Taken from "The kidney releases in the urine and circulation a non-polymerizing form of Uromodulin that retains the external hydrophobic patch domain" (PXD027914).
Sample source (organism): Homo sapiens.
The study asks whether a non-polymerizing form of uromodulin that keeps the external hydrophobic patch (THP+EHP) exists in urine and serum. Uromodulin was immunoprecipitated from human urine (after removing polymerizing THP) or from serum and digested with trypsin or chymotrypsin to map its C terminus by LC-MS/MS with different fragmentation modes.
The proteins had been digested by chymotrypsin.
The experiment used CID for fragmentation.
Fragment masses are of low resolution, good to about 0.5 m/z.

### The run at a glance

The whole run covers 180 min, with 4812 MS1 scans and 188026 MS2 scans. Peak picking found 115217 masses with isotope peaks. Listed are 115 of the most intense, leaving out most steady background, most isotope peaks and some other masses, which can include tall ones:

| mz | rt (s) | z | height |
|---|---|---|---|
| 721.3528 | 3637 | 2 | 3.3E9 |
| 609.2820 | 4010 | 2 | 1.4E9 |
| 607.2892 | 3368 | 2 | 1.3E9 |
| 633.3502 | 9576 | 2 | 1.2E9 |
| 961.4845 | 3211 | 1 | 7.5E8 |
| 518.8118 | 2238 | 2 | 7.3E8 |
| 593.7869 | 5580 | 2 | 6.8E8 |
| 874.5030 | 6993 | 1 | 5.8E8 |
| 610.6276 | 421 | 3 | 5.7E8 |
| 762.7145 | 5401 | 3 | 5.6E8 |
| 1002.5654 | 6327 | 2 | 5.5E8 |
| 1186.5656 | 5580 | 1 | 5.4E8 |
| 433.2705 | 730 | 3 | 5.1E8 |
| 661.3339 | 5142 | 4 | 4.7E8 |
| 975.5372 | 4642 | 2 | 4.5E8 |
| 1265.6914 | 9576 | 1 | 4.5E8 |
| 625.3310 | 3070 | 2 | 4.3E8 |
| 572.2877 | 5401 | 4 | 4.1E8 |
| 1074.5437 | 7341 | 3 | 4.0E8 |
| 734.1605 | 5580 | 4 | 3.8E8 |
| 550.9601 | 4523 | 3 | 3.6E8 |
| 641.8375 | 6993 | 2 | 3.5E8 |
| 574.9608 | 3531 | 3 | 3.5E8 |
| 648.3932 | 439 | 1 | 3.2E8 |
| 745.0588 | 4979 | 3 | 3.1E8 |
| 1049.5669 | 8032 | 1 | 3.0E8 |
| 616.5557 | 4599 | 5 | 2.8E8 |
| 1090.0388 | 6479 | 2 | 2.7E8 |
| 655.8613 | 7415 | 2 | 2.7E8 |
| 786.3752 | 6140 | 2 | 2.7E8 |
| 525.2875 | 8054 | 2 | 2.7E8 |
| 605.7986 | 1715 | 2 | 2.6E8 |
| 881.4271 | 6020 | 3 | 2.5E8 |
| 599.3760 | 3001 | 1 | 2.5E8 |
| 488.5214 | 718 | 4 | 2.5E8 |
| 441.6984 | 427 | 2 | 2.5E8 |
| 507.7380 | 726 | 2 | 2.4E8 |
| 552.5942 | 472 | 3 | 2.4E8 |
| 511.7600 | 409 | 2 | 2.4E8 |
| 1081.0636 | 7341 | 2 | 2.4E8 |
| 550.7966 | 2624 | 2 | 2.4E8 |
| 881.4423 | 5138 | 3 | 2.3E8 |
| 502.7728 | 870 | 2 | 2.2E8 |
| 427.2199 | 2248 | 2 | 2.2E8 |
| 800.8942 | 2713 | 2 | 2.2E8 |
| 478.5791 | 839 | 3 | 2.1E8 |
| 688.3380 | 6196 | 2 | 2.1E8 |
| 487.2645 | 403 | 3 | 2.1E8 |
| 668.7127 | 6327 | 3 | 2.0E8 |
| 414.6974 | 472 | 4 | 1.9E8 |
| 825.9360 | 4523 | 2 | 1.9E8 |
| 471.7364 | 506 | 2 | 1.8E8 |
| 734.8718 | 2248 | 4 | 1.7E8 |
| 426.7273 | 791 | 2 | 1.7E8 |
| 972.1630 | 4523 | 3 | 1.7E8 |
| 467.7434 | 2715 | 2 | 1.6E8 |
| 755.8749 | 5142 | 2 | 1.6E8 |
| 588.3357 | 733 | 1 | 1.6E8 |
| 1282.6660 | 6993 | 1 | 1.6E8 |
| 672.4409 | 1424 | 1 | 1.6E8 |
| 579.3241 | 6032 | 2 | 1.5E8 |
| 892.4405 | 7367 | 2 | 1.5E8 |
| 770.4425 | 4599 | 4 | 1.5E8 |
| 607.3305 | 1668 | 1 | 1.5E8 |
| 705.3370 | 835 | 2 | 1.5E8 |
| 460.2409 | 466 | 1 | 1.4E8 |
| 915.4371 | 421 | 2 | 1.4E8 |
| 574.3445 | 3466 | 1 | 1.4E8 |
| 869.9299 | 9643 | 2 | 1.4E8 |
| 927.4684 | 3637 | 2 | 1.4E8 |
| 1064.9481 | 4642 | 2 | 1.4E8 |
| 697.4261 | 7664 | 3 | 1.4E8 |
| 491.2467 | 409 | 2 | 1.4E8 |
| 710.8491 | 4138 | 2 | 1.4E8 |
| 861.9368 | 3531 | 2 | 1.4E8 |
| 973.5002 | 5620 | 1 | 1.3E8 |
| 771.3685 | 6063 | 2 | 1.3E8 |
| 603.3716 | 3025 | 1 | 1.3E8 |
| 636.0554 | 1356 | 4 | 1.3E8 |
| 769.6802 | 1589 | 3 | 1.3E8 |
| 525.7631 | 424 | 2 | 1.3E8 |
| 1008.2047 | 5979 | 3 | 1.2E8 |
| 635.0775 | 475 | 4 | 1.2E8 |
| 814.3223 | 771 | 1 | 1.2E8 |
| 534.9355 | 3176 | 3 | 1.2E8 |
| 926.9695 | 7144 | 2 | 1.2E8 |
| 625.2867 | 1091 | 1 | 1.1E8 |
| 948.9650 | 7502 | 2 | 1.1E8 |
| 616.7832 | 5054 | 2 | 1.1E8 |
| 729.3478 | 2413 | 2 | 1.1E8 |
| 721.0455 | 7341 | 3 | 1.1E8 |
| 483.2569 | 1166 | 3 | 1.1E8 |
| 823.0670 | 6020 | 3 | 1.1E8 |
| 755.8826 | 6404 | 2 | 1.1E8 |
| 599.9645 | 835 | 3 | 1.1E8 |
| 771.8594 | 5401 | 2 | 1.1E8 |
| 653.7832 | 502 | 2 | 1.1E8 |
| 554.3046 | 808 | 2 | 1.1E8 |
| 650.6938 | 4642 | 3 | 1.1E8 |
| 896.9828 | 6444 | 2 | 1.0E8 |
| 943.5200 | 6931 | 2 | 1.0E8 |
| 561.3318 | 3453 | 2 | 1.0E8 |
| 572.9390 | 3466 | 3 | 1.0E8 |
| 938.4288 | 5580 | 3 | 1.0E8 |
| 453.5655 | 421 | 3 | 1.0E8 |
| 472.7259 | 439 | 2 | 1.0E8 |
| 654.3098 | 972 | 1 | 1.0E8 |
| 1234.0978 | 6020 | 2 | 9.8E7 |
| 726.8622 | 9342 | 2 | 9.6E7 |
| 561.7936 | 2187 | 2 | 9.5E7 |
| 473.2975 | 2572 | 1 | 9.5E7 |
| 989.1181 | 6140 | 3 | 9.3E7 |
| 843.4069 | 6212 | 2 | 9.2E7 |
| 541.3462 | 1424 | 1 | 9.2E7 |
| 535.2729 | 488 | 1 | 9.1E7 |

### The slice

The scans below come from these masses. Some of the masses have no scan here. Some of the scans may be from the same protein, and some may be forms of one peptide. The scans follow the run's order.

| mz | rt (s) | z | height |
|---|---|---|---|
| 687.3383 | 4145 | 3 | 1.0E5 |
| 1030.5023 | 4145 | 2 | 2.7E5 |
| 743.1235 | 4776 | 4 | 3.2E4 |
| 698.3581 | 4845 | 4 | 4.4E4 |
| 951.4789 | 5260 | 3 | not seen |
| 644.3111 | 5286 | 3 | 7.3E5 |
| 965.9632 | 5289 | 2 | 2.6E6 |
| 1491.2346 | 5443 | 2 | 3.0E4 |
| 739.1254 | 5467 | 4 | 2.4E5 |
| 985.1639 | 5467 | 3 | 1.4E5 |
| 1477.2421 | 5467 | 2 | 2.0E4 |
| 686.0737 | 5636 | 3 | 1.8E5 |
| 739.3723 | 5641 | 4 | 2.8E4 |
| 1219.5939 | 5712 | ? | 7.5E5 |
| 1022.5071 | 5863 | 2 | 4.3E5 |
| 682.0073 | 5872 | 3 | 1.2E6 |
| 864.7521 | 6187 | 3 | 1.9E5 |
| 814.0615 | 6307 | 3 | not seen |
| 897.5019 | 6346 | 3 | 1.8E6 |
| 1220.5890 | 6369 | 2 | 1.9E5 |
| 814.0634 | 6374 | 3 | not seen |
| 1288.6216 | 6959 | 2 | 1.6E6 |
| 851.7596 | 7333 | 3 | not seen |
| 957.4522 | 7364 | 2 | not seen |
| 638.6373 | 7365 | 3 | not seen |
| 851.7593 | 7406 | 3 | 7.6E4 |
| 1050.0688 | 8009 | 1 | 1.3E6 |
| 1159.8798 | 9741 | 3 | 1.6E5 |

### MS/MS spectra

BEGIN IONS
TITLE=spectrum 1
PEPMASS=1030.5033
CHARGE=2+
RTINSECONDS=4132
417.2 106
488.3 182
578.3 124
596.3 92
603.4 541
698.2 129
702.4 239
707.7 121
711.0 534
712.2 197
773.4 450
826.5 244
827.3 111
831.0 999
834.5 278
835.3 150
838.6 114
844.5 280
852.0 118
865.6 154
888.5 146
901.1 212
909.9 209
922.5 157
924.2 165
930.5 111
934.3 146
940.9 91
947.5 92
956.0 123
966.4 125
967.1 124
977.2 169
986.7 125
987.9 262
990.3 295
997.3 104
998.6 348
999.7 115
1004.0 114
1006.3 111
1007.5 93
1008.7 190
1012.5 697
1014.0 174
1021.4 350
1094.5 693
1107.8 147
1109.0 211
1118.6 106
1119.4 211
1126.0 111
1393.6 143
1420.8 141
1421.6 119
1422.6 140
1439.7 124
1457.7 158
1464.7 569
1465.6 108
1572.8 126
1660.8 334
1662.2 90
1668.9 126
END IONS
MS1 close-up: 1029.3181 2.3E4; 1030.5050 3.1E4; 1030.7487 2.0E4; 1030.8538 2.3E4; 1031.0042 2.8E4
Peak identities:
y3 +ERL	417.2
y4 +A	488.3
y5 +D	603.4
y6 +V	702.4
y7 +A	773.4
y8 +D	888.5
y10 +TE	1118.6
y12 +QM[Oxidation]	1393.6
y13 +A	1464.7
y15 +PV	1660.8
y15++	831.0
y17++ +GT	909.9
b6	596.3
b14	1457.7
b15 +D	1572.8
b6-H2O	578.3
b14-H2O	1439.7
p-H2O++	1021.4
y13 M+1	1465.6
Proposed peptide: LQGTPVAQM[Oxidation]TEDAVDAERL
Confidence: secure, 99%
Source protein: Complement C3 (C3, P01024)

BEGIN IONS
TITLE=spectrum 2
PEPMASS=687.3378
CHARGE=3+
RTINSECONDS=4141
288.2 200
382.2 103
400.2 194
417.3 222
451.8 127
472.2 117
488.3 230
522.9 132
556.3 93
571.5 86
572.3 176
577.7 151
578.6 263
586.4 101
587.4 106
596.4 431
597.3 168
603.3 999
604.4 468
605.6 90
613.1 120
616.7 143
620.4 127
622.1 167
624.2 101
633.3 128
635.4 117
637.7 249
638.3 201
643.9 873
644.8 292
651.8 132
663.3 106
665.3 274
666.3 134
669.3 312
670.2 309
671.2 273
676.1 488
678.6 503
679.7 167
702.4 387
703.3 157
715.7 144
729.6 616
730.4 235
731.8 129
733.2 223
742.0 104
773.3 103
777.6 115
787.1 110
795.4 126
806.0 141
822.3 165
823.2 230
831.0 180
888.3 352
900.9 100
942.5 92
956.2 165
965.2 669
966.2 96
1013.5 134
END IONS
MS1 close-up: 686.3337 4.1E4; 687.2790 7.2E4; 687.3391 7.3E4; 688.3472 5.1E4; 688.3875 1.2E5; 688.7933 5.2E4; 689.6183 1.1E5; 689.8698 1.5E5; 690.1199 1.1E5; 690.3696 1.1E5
Same neutral mass as scan 1, at another charge and at about the same time. Recurring here: that scan's b6, y3, y4, y5, y6, y8 and y15++.
Peak identities:
y2 +RL	288.2
y3 +E	417.3
y4 +A	488.3
y5 +D	603.3
y6 +V	702.4
y8 +DA	888.3
y11++ +M[Oxidation]TE	633.3
y15++	831.0
b4	400.2
b6 +PV	596.4
b8 +AQ	795.4
b9 +M[Oxidation]	942.5
b14++	729.6
b15++ +D	787.1
b18++ +AER	965.2
b4-H2O	382.2
b12-H2O++	635.4
b6 M+1	597.3
y5 M+1	604.4
y6 M+1	703.3
Proposed peptide: LQGTPVAQM[Oxidation]TEDAVDAERL
Confidence: secure, 99%
Source protein: Complement C3 (C3, P01024)

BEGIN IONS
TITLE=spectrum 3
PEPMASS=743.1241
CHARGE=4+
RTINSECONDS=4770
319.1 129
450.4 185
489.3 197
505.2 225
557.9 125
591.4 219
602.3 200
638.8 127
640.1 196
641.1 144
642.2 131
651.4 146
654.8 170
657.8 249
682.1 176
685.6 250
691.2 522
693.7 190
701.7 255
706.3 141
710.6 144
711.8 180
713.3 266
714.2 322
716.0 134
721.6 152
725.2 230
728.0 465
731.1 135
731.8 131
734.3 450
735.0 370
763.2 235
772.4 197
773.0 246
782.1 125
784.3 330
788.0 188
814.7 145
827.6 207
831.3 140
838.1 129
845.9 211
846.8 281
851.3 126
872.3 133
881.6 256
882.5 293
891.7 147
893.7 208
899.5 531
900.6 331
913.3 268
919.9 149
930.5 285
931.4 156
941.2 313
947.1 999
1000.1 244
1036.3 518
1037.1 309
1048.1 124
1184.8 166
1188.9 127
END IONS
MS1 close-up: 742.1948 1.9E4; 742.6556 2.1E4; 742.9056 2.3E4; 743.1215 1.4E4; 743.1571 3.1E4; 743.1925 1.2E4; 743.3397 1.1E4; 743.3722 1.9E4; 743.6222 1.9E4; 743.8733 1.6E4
Peak identities:
y2 +HY	319.1
y4 +AV	489.3
y5 +I	602.3
y8 +PTV	899.5
y8++	450.4
y13++	725.2
y14++ +N	782.1
y15++ +Q	845.9
b5	591.4
b16++	891.7
b17++ +G	919.9
b19++ +MT	1036.3
b19+++	691.2
b22++ +PTV	1184.8
y8-H2O	881.6
b7-NH3	772.4
y8 M+1	900.6
Proposed peptide: KHLIVTPSGC[Carbamidomethyl]GEQNM[Oxidation]IGMTPTVIAVHY
Confidence: probable, 95%
Source protein: Complement C3 (C3, P01024)

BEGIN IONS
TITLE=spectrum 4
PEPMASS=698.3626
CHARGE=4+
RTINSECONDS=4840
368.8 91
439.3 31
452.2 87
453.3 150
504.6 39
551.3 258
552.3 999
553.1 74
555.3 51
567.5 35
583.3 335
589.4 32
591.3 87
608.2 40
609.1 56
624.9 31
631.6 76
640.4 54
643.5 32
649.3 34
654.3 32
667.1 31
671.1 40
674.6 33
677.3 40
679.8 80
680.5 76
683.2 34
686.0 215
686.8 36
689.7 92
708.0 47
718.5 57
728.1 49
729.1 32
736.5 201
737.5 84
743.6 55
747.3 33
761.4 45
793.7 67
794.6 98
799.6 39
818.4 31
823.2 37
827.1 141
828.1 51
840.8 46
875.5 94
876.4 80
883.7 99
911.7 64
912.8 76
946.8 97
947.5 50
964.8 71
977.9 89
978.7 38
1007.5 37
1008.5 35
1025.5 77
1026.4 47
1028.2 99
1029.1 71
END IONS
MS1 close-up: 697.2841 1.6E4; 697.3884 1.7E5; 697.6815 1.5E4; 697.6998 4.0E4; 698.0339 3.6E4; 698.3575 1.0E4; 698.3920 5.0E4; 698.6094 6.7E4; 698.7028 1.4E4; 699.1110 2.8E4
Peak identities:
y7	736.5
y7++	368.8
y10 +GMT	1025.5
b5	591.3
b15++	827.1
b16++ +I	883.7
b18++ +GM	977.9
b19++ +T	1028.2
b19+++	686.0
b16-H2O+++	583.3
y7 M+1	737.5
y10 M+1	1026.4
Proposed peptide: KHLIVTPSGC[Carbamidomethyl]GEQNMIGMTPTVIAVH
Confidence: probable, 90%
Source protein: Complement C3 (C3, P01024)

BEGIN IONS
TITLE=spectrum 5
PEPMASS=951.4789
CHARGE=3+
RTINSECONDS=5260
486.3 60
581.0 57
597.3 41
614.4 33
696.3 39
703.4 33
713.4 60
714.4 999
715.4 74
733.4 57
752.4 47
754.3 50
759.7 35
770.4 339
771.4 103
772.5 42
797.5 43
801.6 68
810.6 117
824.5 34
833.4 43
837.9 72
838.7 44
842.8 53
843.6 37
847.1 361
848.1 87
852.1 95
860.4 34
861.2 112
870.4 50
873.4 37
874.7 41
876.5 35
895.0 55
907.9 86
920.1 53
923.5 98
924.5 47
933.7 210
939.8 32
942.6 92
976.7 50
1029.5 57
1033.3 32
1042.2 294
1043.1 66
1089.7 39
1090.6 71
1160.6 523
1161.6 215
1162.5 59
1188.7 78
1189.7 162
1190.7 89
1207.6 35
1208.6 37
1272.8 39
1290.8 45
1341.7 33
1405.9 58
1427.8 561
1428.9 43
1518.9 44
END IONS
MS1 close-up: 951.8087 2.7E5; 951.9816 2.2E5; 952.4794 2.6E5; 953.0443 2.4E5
Peak identities:
y10	1160.6
y15++	852.1
y19++	1042.2
b7	770.4
b14++	733.4
b15++ +Q	797.5
b16++ +V	847.1
b25+++	907.9
y5-NH3	614.4
b7 M+1	771.4
y10 M+1	1161.6
Proposed peptide: GVQKEDIPPADLSDQVPDTESETRIL
Confidence: probable, 90%
Source protein: Complement C3 (C3, P01024)

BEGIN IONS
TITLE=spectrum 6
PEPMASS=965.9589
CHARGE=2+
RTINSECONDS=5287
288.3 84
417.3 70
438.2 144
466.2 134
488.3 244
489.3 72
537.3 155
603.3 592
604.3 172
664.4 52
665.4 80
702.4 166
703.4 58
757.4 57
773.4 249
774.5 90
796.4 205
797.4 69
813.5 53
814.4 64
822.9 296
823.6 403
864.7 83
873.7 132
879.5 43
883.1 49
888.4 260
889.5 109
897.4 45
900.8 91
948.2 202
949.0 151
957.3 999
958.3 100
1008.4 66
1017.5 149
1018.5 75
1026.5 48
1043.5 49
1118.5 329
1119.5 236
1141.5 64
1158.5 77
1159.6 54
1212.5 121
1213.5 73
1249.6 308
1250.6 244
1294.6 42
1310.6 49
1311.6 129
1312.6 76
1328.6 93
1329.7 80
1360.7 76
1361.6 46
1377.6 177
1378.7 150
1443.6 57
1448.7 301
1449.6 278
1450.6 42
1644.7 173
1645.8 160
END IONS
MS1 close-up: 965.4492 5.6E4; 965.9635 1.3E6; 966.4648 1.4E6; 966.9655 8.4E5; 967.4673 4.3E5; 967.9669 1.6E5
Against scan 2, this peptide measures about 129.09 Da lighter. Shared peaks include that scan's y2, y3, y4, y5, y6 and y8. Moved by the same mass: scan 2's b9 to 813.5 (b8 here).
Peak identities:
y2 +RL	288.3
y3 +E	417.3
y4 +A	488.3
y5 +D	603.3
y6 +V	702.4
y7 +A	773.4
y8 +D	888.4
y9 +E	1017.5
y10 +T	1118.5
y11 +M	1249.6
y12 +Q	1377.6
y13 +A	1448.7
y15 +PV	1644.7
y15++	822.9
y16++ +T	873.7
b8	813.5
b10 +TE	1043.5
b11 +D	1158.5
b13 +AV	1328.6
b14 +D	1443.6
y12-NH3	1360.7
b5-NH3	466.2
b6-NH3	537.3
b7-H2O	664.4
b7-NH3	665.4
b8-NH3	796.4
b9-NH3	897.4
b10-NH3	1026.5
b11-NH3	1141.5
b12-NH3	1212.5
b13-H2O	1310.6
b13-NH3	1311.6
p-H2O++	957.3
y4 M+1	489.3
y5 M+1	604.3
y6 M+1	703.4
y7 M+1	774.5
b8-NH3 M+1	797.4
y8 M+1	889.5
y9 M+1	1018.5
y10 M+1	1119.5
b11 M+1	1159.6
b12-NH3 M+1	1213.5
y11 M+1	1250.6
b13-NH3 M+1	1312.6
b13 M+1	1329.7
y12-NH3 M+1	1361.6
y12 M+1	1378.7
y13 M+1	1449.6
y15 M+1	1645.8
Proposed peptide: QGTPVAQMTEDAVDAERL
Confidence: secure, 99%
Source protein: Complement C3 (C3, P01024)

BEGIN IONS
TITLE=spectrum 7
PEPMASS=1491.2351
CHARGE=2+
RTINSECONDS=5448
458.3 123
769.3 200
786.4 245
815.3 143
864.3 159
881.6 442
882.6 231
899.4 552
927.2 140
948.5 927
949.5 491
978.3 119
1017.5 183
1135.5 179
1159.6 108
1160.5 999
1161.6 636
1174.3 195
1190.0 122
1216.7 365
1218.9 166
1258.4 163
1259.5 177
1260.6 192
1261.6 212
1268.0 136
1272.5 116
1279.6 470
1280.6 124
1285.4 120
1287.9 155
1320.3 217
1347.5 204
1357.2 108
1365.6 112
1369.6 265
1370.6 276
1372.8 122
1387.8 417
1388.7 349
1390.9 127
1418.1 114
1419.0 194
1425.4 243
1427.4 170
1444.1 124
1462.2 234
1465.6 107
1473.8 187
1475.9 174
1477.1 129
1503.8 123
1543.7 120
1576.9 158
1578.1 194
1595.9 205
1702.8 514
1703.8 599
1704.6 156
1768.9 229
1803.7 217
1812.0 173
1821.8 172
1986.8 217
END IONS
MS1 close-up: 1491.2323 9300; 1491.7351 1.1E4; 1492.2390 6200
Peak identities:
y8	948.5
y10 +PD	1160.5
y11 +V	1259.5
y12 +Q	1387.8
y15 +LSD	1702.8
b7	786.4
b8 +I	899.4
b12	1279.6
b17	1821.8
b19++ +PD	1017.5
y12-NH3	1370.6
b7-NH3	769.3
b8-H2O	881.6
b12-H2O	1261.6
y12-H2O or b25++	1369.6
b8-H2O M+1	882.6
y8 M+1	949.5
y10 M+1	1161.6
b12 M+1	1280.6
y12 M+1	1388.7
y15 M+1	1703.8
Proposed peptide: EGVQKEDIPPADLSDQVPDTESETRIL
Confidence: probable, 90%
Source protein: Complement C3 (C3, P01024)

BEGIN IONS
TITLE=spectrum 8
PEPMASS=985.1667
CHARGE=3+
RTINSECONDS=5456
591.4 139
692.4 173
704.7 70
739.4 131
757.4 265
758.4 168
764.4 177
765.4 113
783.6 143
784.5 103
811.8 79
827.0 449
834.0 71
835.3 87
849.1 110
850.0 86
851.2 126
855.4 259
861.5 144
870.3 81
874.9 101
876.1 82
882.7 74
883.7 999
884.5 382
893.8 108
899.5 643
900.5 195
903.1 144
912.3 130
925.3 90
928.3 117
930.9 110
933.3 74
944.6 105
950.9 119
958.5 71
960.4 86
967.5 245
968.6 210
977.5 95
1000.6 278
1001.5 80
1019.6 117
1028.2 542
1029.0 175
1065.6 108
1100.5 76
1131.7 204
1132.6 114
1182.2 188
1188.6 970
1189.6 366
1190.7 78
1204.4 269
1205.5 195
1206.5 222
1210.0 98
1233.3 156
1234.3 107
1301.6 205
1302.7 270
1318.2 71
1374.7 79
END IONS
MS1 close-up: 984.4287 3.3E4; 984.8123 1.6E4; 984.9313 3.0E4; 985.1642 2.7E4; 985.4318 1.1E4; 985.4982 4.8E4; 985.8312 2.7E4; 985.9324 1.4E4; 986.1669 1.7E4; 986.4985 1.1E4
Against scan 3, this peptide measures about 15.99 Da lighter. Recurring here: that scan's b5 and y8. Shifted by that mass, divided by the ion's charge: scan 3's b16++ to 883.7, b17++ to 912.3, b19++ to 1028.2.
Peak identities:
y8	899.5
y9 +T	1000.6
y11 +GM	1188.6
y12 +I	1301.6
y17++	930.9
y22++	1182.2
b5	591.4
b6 +T	692.4
b13++	704.7
b15++ +NM	827.0
b16++ +I	883.7
b17++ +G	912.3
b18++ +M	977.5
b19++ +T	1028.2
b23++	1233.3
b25++ +AV	1318.2
y21++ or y10	1131.7
y8 M+1	900.5
y9 M+1	1001.5
y11 M+1	1189.6
Proposed peptide: KHLIVTPSGC[Carbamidomethyl]GEQNMIGMTPTVIAVHY
Confidence: secure, 99%
Source protein: Complement C3 (C3, P01024)

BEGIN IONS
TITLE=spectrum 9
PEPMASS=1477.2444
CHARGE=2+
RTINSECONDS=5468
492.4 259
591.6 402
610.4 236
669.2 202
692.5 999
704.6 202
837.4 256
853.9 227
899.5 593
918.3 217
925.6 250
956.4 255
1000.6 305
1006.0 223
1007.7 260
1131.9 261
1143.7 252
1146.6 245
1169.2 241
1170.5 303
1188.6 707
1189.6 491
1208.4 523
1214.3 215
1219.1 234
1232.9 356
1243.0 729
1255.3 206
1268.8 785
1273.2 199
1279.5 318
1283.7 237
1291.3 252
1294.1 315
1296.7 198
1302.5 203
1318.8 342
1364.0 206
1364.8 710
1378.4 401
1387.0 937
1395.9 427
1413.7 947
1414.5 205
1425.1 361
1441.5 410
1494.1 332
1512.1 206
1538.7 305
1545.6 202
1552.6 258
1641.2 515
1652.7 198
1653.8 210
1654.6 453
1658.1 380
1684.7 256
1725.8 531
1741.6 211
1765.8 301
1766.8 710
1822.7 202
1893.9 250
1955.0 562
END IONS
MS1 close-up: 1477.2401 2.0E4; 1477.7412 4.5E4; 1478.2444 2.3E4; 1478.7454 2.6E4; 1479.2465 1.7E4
Same neutral mass as scan 8, at another charge and at about the same time. The peaks in common include scan 8's b6, b13++, y8, y9 and y11.
Peak identities:
y8	899.5
y9 +T	1000.6
y11 +GM	1188.6
b4	492.4
b6 +VT	692.5
b12	1279.5
b13++ +Q	704.6
b15 +NM	1652.7
b16 +I	1765.8
b24++	1268.8
y12-H2O	1283.7
y11 M+1	1189.6
b15 M+1	1653.8
Proposed peptide: KHLIVTPSGC[Carbamidomethyl]GEQNMIGMTPTVIAVHY
Confidence: secure, 99%
Source protein: Complement C3 (C3, P01024)

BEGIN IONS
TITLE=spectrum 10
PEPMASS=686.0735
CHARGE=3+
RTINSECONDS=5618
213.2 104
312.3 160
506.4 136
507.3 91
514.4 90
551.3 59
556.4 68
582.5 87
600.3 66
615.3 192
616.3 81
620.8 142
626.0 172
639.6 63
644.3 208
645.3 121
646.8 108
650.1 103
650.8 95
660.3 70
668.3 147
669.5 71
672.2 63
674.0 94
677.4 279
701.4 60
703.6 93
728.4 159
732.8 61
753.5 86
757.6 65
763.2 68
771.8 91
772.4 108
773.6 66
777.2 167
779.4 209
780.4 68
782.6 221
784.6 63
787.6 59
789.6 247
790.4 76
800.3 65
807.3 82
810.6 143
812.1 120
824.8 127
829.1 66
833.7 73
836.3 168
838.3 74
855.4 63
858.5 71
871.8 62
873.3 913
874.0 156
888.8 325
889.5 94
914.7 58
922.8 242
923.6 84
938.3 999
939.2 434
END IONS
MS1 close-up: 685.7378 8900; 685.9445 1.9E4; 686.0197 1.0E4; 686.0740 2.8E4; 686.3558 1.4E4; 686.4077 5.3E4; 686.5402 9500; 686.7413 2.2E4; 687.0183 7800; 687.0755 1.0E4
Peak identities:
y5	551.3
y7 +EV	779.4
y15++	824.8
y16++ +P	873.3
y16+++	582.5
y17++ +V	922.8
b2 +VI	213.2
b3 +V	312.3
b12++	639.6
b14++ +EV	753.5
b17++ +KAA	888.8
b18++ +V	938.3
b18+++	626.0
y7 M+1	780.4
Proposed peptide: VIVPLKTGLQEVEVKAAVY
Confidence: secure, 99%
Source protein: Complement C3 (C3, P01024)

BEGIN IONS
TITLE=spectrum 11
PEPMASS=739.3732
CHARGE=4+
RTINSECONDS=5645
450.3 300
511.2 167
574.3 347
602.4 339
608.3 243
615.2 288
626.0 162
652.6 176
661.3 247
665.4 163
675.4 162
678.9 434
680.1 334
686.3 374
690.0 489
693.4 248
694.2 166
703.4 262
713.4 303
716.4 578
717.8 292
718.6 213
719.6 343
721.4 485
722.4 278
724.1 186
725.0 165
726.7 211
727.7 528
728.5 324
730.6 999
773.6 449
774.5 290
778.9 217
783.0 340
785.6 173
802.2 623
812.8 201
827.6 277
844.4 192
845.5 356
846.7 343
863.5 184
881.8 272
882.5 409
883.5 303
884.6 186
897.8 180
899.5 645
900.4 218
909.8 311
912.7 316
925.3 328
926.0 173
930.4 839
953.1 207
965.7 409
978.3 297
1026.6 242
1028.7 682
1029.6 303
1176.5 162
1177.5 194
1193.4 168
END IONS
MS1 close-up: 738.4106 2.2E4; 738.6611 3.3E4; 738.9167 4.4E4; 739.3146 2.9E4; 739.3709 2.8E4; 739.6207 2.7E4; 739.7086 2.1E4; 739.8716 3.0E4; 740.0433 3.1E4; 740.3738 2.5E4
Peak identities:
y5	602.4
y7 +TV	802.2
y8 +P	899.5
b15++	827.6
b17++ +IG	912.7
b18++ +M	978.3
b18+++	652.6
b19++ +T	1028.7
b19+++	686.3
b22++ +PTV	1177.5
b26+++	925.3
b6-NH3	675.4
y8 M+1	900.4
Proposed peptide: KHLIVTPSGC[Carbamidomethyl]GEQN[Deamidated]MIGMTPTVIAVHY
Confidence: uncertain, 40%
Could also be: KHLIVTPSGC[Carbamidomethyl]GEQNMIGMTPTVIAVHY with an M+1 precursor (outside chance, 20%); KHLIVTPSGC[Carbamidomethyl]GEQ[Deamidated]NMIGMTPTVIAVHY (outside chance, 15%); anything else (outside chance, 25%)
Source protein: Complement C3 (C3, P01024), if the peptide is right

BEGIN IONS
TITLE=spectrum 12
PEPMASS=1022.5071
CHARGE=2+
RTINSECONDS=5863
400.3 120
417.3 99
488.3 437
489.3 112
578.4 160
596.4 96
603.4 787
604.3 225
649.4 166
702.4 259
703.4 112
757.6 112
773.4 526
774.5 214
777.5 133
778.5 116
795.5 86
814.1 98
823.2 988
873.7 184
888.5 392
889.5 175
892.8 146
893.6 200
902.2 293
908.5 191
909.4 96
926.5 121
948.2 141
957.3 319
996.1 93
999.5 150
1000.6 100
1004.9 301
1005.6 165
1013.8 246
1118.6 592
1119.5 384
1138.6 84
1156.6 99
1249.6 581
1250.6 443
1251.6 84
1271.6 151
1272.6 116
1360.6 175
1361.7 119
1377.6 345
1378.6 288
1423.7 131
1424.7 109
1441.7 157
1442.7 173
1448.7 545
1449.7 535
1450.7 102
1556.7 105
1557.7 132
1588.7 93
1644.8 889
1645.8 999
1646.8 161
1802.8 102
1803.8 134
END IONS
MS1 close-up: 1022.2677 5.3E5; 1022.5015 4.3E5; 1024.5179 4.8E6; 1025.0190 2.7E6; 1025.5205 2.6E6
Relative to scan 2, this peptide measures about 15.99 Da lighter. Recurring here: that scan's b4, b6, b8, y3, y4, y5, y6 and y8. Shifted by that mass, divided by the ion's charge: that scan's b9 to 926.5, y15++ to 823.2.
Peak identities:
y3 +ERL	417.3
y4 +A	488.3
y5 +D	603.4
y6 +V	702.4
y7 +A	773.4
y8 +D	888.5
y10 +TE	1118.6
y11 +M	1249.6
y12 +Q	1377.6
y13 +A	1448.7
y15 +PV	1644.8
y15++	823.2
y16++ +T	873.7
y17 +G	1802.8
y17++	902.2
b4	400.3
b6 +PV	596.4
b8 +AQ	795.5
b9 +M	926.5
b11 +TE	1156.6
b12 +D	1271.6
b14 +AV	1441.7
b15 +D	1556.7
y9-H2O	999.5
y12-NH3	1360.6
b6-H2O	578.4
b7-H2O	649.4
b8-H2O	777.5
b9-H2O	908.5
b11-H2O	1138.6
b14-H2O	1423.7
b18++ or y18-H2O++	957.3
p-H2O++	1013.8
y4 M+1	489.3
y5 M+1	604.3
y6 M+1	703.4
y7 M+1	774.5
y8 M+1	889.5
b9-H2O M+1	909.4
y9-H2O M+1	1000.6
y10 M+1	1119.5
y11 M+1	1250.6
b12 M+1	1272.6
y12-NH3 M+1	1361.7
y12 M+1	1378.6
b14 M+1	1442.7
y13 M+1	1449.7
y15 M+1	1645.8
y17 M+1	1803.8
Proposed peptide: LQGTPVAQMTEDAVDAERL
Confidence: secure, 99%
Source protein: Complement C3 (C3, P01024)

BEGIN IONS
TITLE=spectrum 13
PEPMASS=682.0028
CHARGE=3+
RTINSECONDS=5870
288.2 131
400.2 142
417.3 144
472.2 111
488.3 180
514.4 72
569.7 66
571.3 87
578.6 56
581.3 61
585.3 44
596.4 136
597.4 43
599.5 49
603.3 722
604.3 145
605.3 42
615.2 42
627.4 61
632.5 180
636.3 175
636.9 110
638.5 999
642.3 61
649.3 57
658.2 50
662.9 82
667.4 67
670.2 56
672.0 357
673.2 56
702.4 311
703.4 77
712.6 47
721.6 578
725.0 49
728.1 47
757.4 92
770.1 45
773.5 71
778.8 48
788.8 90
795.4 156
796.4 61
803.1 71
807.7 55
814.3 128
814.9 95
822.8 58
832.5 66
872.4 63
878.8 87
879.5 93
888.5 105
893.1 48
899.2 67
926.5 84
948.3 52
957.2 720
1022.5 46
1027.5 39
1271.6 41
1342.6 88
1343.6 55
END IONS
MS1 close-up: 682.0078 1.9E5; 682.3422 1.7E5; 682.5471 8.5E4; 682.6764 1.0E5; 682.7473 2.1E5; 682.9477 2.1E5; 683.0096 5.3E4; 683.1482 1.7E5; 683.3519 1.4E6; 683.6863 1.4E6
Same neutral mass as scan 12, at another charge and at about the same time. The peaks in common include scan 12's b9, b12, y3, y4, y5, y6, y7 and y8.
Peak identities:
y2 +RL	288.2
y3 +E	417.3
y4 +A	488.3
y5 +D	603.3
y6 +V	702.4
y7 +A	773.5
y8 +D	888.5
y13++	725.0
b4	400.2
b6 +PV	596.4
b7 +A	667.4
b8 +Q	795.4
b9 +M	926.5
b10 +T	1027.5
b10++	514.4
b12 +ED	1271.6
b12++	636.3
b13 +A	1342.6
b13++	672.0
b14++ +V	721.6
b17++ +DAE	878.8
b18++ +R	957.2
y5-H2O	585.3
y17-H2O++	893.1
b7-H2O	649.3
b12-H2O++	627.4
b13-H2O++	662.9
b14-H2O++	712.6
b6 M+1	597.4
y5 M+1	604.3
y6 M+1	703.4
b8 M+1	796.4
b13 M+1	1343.6
Proposed peptide: LQGTPVAQMTEDAVDAERL
Confidence: probable, 90%
Source protein: Complement C3 (C3, P01024)

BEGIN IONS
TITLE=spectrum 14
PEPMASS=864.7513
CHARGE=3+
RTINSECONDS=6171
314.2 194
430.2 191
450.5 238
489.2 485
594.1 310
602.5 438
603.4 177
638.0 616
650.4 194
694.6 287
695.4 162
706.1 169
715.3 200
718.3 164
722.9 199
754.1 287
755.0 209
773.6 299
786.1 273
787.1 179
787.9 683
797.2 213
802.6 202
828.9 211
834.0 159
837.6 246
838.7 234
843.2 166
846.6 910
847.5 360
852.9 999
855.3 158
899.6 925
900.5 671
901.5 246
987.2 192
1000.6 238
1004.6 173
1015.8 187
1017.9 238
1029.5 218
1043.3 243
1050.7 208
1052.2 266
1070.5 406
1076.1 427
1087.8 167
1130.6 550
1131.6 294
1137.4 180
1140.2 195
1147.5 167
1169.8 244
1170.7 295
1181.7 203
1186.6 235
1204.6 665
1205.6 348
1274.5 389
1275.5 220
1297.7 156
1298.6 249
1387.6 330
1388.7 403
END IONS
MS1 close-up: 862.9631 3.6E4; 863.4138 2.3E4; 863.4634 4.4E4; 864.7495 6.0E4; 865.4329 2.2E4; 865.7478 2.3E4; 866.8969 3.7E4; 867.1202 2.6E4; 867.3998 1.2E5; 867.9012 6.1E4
Peak identities:
y4	489.2
y5 +I	602.5
y8 +PTV	899.6
y8++	450.5
y9 +T	1000.6
y10 +M[Oxidation]	1147.5
y11 +G	1204.6
b3 +IVT	314.2
b7	715.3
b10 +GEQ	1029.5
b12 +NM	1274.5
b12++	638.0
b13 +I	1387.6
b13++	694.6
b14++ +G	722.9
b20++	1052.2
b21++ +A	1087.8
b22++ +V	1137.4
y11-H2O	1186.6
y12-H2O++	650.4
y5 M+1	603.4
y8 M+1	900.5
b12 M+1	1275.5
Proposed peptide: IVTPSGC[Carbamidomethyl]GEQNMIGM[Oxidation]TPTVIAVHY with an M+1 precursor
Confidence: secure, 99%
Source protein: Complement C3 (C3, P01024)

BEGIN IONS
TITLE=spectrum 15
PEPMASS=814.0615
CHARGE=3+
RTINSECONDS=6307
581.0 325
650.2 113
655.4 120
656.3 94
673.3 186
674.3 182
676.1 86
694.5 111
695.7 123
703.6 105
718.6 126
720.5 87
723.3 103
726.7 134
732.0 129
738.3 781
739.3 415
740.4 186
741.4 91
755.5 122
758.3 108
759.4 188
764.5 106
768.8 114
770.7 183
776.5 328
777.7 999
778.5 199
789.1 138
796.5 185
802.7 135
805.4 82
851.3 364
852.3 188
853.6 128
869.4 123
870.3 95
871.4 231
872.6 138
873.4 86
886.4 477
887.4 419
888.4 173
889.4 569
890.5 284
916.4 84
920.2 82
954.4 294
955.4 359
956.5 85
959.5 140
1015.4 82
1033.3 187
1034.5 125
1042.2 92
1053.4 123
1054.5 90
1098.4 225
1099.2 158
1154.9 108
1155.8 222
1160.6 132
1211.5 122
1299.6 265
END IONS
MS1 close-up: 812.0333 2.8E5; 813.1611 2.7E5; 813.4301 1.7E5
Against scan 7, the neutral mass is about 541.29 Da lighter. Shared peaks include scan 7's y10. Shifted by that mass: scan 7's b12 to 738.3 (b7 here), y11 to 718.6 (y6 here).
Peak identities:
y6	718.6
y10	1160.6
y10++	581.0
y12++ +QV	694.5
y19++	1042.2
b7	738.3
b8 +L	851.3
b10 +SD	1053.4
b7 M+1	739.3
b8 M+1	852.3
b10 M+1	1054.5
Proposed peptide: EDIPPADLSDQVPDTESETRIL
Confidence: favoured, 75%
Could also be: anything else (outside chance, 25%)
Source protein: Complement C3 (C3, P01024), if the peptide is right

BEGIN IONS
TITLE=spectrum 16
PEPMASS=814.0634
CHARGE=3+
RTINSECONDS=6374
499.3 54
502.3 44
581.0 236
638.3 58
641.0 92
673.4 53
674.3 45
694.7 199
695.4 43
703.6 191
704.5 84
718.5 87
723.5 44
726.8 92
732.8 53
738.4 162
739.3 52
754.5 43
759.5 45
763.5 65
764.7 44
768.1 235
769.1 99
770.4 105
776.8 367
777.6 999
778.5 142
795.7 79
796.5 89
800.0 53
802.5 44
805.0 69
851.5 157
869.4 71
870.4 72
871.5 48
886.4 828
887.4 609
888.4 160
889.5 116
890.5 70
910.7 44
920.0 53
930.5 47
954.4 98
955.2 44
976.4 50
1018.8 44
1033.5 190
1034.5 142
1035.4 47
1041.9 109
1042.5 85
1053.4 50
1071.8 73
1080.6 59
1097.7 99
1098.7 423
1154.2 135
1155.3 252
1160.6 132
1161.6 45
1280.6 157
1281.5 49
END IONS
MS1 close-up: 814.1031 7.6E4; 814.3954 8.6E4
Compared with scan 5, this peptide measures about 412.25 Da lighter. Recurring here: that scan's y10 and y19++. Shifted by that mass, divided by the ion's charge: that scan's b16++ to 641.0 (b12++ here).
Peak identities:
y4	502.3
y6 +SE	718.5
y10	1160.6
y10++	581.0
y12++ +QV	694.7
y19++	1041.9
b7	738.4
b8 +L	851.5
b10 +SD	1053.4
b12 +QV	1280.6
b12++	641.0
b21++	1155.3
y8-H2O	930.5
y20++ or b20++	1098.7
b7 M+1	739.3
y10 M+1	1161.6
b12 M+1	1281.5
Proposed peptide: EDIPPADLSDQVPDTESETRIL
Confidence: probable, 90%
Source protein: Complement C3 (C3, P01024)

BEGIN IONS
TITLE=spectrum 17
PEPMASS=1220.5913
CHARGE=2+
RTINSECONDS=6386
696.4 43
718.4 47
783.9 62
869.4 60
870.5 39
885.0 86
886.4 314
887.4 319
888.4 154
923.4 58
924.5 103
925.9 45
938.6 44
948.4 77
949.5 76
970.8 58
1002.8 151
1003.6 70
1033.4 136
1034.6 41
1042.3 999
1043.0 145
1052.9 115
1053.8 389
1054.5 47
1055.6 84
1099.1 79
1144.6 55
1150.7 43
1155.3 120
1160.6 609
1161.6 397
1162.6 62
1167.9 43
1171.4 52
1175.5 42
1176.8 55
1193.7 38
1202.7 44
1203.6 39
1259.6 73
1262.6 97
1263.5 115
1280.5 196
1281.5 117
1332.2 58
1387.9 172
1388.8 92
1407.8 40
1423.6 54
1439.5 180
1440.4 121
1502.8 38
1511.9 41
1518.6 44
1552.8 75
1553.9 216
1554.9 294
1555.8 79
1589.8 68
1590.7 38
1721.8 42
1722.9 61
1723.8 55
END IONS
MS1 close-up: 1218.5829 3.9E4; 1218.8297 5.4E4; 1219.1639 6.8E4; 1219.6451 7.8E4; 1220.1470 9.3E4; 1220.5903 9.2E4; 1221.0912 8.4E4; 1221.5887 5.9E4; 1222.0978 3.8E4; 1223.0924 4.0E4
The same neutral mass as scan 16, in a different charge state and at about the same time. Recurring here: that scan's b10, b12, b21++, y6, y10 and y19++.
Peak identities:
y6	718.4
y8 +TE	948.4
y10 +PD	1160.6
y11 +V	1259.6
y12 +Q	1387.9
y13 +D	1502.8
y14 +S	1589.8
y19++	1042.3
b9	938.6
b10 +D	1053.8
b12 +QV	1280.5
b16	1722.9
b21++	1155.3
b12-H2O	1262.6
b12-NH3	1263.5
y10 M+1	1161.6
b12 M+1	1281.5
y12 M+1	1388.8
y14 M+1	1590.7
b16 M+1	1723.8
Proposed peptide: EDIPPADLSDQVPDTESETRIL
Confidence: probable, 90%
Source protein: Complement C3 (C3, P01024)

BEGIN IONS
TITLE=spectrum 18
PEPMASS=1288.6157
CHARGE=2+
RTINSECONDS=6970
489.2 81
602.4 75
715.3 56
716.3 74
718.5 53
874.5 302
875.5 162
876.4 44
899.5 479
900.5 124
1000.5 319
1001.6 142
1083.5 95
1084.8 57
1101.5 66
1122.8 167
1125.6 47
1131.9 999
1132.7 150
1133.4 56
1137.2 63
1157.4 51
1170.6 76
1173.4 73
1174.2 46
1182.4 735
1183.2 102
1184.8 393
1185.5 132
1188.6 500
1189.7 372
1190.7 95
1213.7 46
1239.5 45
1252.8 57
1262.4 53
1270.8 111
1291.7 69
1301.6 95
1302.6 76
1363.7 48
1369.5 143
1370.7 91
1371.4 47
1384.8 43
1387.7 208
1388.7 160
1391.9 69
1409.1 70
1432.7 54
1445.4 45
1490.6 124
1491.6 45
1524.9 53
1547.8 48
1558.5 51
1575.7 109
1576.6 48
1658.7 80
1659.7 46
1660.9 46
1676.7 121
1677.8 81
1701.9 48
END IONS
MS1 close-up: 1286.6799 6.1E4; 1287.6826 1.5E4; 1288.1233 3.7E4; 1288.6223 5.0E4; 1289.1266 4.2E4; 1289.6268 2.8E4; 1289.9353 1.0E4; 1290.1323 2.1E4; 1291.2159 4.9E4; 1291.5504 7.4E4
Compared with scan 9, the neutral mass is about 377.26 Da lighter. Shared peaks include that scan's y8, y9 and y11.
Peak identities:
y4	489.2
y5 +I	602.4
y8 +PTV	899.5
y9 +T	1000.5
y11 +GM	1188.6
y12 +I	1301.6
y13 +M	1432.7
y14 +N[Deamidated]	1547.8
y20++	1083.5
y21++ +P	1131.9
y22++ +T	1182.4
b7	715.3
b16	1677.8
y11-H2O	1170.6
y8 M+1	900.5
y9 M+1	1001.6
y11 M+1	1189.7
y12 M+1	1302.6
Proposed peptide: IVTPSGC[Carbamidomethyl]GEQN[Deamidated]MIGMTPTVIAVHY
Confidence: probable, 85%
Could also be: anything else (outside chance, 15%)
Source protein: Complement C3 (C3, P01024)

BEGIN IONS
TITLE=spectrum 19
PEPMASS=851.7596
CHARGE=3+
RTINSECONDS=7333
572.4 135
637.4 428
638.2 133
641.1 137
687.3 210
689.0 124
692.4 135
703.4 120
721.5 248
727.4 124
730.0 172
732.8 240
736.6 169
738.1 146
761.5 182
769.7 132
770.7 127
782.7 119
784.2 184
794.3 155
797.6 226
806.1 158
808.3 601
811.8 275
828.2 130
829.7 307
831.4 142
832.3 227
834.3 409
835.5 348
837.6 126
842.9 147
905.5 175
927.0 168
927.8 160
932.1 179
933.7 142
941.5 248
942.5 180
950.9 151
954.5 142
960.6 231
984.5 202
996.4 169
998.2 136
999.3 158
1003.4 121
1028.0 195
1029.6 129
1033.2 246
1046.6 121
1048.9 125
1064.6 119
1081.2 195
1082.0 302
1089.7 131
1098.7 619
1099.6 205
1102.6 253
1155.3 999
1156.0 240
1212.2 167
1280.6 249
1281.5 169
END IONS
Against scan 16, this peptide measures about 113.09 Da heavier. The peaks in common include scan 16's b12 and b12++. Moved by the same mass, divided by the ion's charge: scan 16's y6 to 831.4 (y7 here), y10++ to 637.4 (y11++ here).
Peak identities:
y7	831.4
y8 +E	960.6
y11++ +PDT	637.4
y14++ +DQV	808.3
b12	1280.6
b12++	641.1
b15++ +PDT	797.6
b17++ +ES	905.5
y20++ or b20++	1098.7
y21++ or b21++	1155.3
b12 M+1	1281.5
Proposed peptide: EDIPPADLSDQVPDTESETRILL
Confidence: probable, 90%
Source protein: Complement C3 (C3, P01024)

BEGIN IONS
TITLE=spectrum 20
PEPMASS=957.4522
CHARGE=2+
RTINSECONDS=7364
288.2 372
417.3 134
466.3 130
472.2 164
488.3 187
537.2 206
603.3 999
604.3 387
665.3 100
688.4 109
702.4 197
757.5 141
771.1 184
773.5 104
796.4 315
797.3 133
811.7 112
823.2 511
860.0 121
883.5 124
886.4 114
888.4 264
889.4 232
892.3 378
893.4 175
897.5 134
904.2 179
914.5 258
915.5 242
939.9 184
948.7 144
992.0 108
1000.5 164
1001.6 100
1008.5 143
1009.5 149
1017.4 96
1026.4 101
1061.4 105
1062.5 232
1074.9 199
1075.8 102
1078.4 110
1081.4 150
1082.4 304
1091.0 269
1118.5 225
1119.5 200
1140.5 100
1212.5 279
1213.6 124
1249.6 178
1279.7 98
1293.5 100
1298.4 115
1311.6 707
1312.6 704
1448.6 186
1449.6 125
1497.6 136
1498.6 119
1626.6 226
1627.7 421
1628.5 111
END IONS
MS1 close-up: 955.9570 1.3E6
Relative to scan 6, this peptide measures about 17.01 Da lighter. Shared peaks include scan 6's y6, y7, y8, y9, y10, y11, y13 and y15++. Moved by the same mass: scan 6's b8 to 796.4, b10 to 1026.4, b13 to 1311.6.
Peak identities:
y2 +RL	288.2
y3 +E	417.3
y4 +A	488.3
y5 +D	603.3
y6 +V	702.4
y7 +A	773.5
y8 +D	888.4
y9 +E	1017.4
y10 +T	1118.5
y11 +M	1249.6
y13 +AQ	1448.6
y15++ +PV	823.2
b5	466.3
b6 +A	537.2
b7 +Q	665.3
b8 +M	796.4
b9 +T	897.5
b10 +E	1026.4
b12 +DA	1212.5
b13 +V	1311.6
b15 +DA	1497.6
b16 +E	1626.6
y9-NH3	1000.5
b10-H2O	1008.5
b10-NH3	1009.5
p-H2O++	948.7
y5 M+1	604.3
b8 M+1	797.3
y9-NH3 M+1	1001.6
y10 M+1	1119.5
b12 M+1	1213.6
b13 M+1	1312.6
y13 M+1	1449.6
b15 M+1	1498.6
Proposed peptide: [Gln->pyro-Glu]-QGTPVAQMTEDAVDAERL
Confidence: secure, 99%
Source protein: Complement C3 (C3, P01024)

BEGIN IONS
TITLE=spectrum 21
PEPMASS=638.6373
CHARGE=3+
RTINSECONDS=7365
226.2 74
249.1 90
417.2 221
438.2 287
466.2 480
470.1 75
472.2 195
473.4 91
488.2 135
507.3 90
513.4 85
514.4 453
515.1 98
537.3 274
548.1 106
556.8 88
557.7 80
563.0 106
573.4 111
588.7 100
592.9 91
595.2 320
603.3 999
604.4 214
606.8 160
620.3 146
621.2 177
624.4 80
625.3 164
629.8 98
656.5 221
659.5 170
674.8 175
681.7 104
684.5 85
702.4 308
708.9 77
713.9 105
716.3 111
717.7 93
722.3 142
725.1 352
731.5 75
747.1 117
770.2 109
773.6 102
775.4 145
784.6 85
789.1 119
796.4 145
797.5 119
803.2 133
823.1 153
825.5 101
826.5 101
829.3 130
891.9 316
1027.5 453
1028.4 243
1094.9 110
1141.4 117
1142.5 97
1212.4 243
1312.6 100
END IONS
The same neutral mass as scan 20, at another charge and at about the same time. Recurring here: scan 20's b6, b8, b12, y3, y4, y5, y6 and y15++.
Peak identities:
y3 +ERL	417.2
y4 +A	488.2
y5 +D	603.3
y6 +V	702.4
y11++	625.3
y13++ +AQ	725.1
y15++ +PV	823.1
b5	466.2
b6 +A	537.3
b8 +QM	796.4
b11 +TED	1141.4
b12 +A	1212.4
b12++	606.8
b13++ +V	656.5
b14++ +D	713.9
b17++ +AER	891.9
a5	438.2
y5 M+1	604.4
b11 M+1	1142.5
Proposed peptide: [Gln->pyro-Glu]-QGTPVAQMTEDAVDAERL
Confidence: secure, 99%
Source protein: Complement C3 (C3, P01024)

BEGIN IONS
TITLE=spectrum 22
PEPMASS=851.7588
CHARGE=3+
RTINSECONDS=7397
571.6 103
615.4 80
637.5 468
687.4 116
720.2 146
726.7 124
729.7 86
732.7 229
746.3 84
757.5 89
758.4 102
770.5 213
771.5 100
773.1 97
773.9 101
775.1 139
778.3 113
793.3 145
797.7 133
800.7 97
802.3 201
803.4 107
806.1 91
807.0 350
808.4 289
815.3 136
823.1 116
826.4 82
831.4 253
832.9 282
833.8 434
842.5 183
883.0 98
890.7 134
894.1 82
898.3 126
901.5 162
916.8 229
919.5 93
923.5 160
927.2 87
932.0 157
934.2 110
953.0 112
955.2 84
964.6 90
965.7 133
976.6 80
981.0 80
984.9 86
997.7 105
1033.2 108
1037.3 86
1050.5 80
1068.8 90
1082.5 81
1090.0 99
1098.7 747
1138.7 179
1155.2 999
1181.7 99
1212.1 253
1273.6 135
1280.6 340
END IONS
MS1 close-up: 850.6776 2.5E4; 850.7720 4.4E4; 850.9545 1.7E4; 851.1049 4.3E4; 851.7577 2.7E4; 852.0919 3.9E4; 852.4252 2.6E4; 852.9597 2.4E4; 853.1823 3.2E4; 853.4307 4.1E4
Same precursor as scan 19. Recurring here: scan 19's b12, y7, y11++ and y14++.
Peak identities:
y5	615.4
y7 +SE	831.4
y11	1273.6
y11++	637.5
y14++ +DQV	808.4
b12	1280.6
y20++ or b20++	1098.7
y21++ or b21++	1155.2
Proposed peptide: EDIPPADLSDQVPDTESETRILL
Confidence: probable, 90%
Source protein: Complement C3 (C3, P01024)

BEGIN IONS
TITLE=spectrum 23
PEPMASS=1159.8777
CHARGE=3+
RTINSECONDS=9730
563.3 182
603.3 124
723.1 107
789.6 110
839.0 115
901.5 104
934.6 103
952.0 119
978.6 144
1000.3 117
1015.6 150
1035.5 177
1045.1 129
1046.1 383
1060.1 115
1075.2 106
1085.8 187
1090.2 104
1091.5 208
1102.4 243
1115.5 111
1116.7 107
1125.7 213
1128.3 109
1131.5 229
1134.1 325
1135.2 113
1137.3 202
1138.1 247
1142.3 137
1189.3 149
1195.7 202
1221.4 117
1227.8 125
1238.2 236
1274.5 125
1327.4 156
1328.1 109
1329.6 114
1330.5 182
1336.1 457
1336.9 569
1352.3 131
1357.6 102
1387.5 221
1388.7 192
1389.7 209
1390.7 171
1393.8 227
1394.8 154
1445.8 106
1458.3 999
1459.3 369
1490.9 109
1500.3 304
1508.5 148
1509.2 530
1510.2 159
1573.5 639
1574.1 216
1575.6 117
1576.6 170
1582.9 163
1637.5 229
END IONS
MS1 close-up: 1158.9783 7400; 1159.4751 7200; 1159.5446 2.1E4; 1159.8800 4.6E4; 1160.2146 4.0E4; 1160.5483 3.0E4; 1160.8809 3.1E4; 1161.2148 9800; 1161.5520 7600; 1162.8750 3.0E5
Peak identities: no ion series assigned
Proposed peptide: unknown

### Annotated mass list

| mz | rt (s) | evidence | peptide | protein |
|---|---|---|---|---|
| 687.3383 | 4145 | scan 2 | LQGTPVAQM[Oxidation]TEDAVDAERL | C3 |
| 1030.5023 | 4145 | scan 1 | LQGTPVAQM[Oxidation]TEDAVDAERL | C3 |
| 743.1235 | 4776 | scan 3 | KHLIVTPSGC[Carbamidomethyl]GEQNM[Oxidation]IGMTPTVIAVHY | C3 |
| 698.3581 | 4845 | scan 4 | KHLIVTPSGC[Carbamidomethyl]GEQNMIGMTPTVIAVH | C3 |
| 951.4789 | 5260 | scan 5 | GVQKEDIPPADLSDQVPDTESETRIL | C3 |
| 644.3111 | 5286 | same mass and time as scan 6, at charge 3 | QGTPVAQMTEDAVDAERL | C3 |
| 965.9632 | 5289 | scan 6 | QGTPVAQMTEDAVDAERL | C3 |
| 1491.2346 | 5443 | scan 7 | EGVQKEDIPPADLSDQVPDTESETRIL | C3 |
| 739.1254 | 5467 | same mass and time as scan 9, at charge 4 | KHLIVTPSGC[Carbamidomethyl]GEQNMIGMTPTVIAVHY | C3 |
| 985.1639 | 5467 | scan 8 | KHLIVTPSGC[Carbamidomethyl]GEQNMIGMTPTVIAVHY | C3 |
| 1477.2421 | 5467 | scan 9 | KHLIVTPSGC[Carbamidomethyl]GEQNMIGMTPTVIAVHY | C3 |
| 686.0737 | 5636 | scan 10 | VIVPLKTGLQEVEVKAAVY | C3 |
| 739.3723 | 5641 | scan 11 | KHLIVTPSGC[Carbamidomethyl]GEQN[Deamidated]MIGMTPTVIAVHY (only a guess) | C3, if the peptide is right |
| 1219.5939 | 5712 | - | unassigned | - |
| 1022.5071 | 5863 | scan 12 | LQGTPVAQMTEDAVDAERL | C3 |
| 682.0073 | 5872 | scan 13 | LQGTPVAQMTEDAVDAERL | C3 |
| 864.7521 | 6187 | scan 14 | IVTPSGC[Carbamidomethyl]GEQNMIGM[Oxidation]TPTVIAVHY with an M+1 precursor | C3 |
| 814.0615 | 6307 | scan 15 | EDIPPADLSDQVPDTESETRIL (uncertain) | C3, if the peptide is right |
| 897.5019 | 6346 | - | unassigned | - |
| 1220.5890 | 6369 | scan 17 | EDIPPADLSDQVPDTESETRIL | C3 |
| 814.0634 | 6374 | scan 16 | EDIPPADLSDQVPDTESETRIL | C3 |
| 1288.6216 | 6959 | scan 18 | IVTPSGC[Carbamidomethyl]GEQN[Deamidated]MIGMTPTVIAVHY | C3 |
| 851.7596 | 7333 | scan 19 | EDIPPADLSDQVPDTESETRILL | C3 |
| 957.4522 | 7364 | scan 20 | [Gln->pyro-Glu]-QGTPVAQMTEDAVDAERL | C3 |
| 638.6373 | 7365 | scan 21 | [Gln->pyro-Glu]-QGTPVAQMTEDAVDAERL | C3 |
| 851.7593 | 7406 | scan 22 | EDIPPADLSDQVPDTESETRILL | C3 |
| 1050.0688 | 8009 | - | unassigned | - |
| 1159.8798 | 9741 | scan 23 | unassigned | - |

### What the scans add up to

- Scans 1, 2, 3, 4, 5, 6, 7, 8, 9, 10, 12, 13, 14, 16, 17, 18, 19, 20, 21 and 22: 10 peptides of Complement C3 (C3, P01024). These scans cover residues 899-917 and 955-1027 of its 1663 residues. Scans 11 and 15 may belong here too.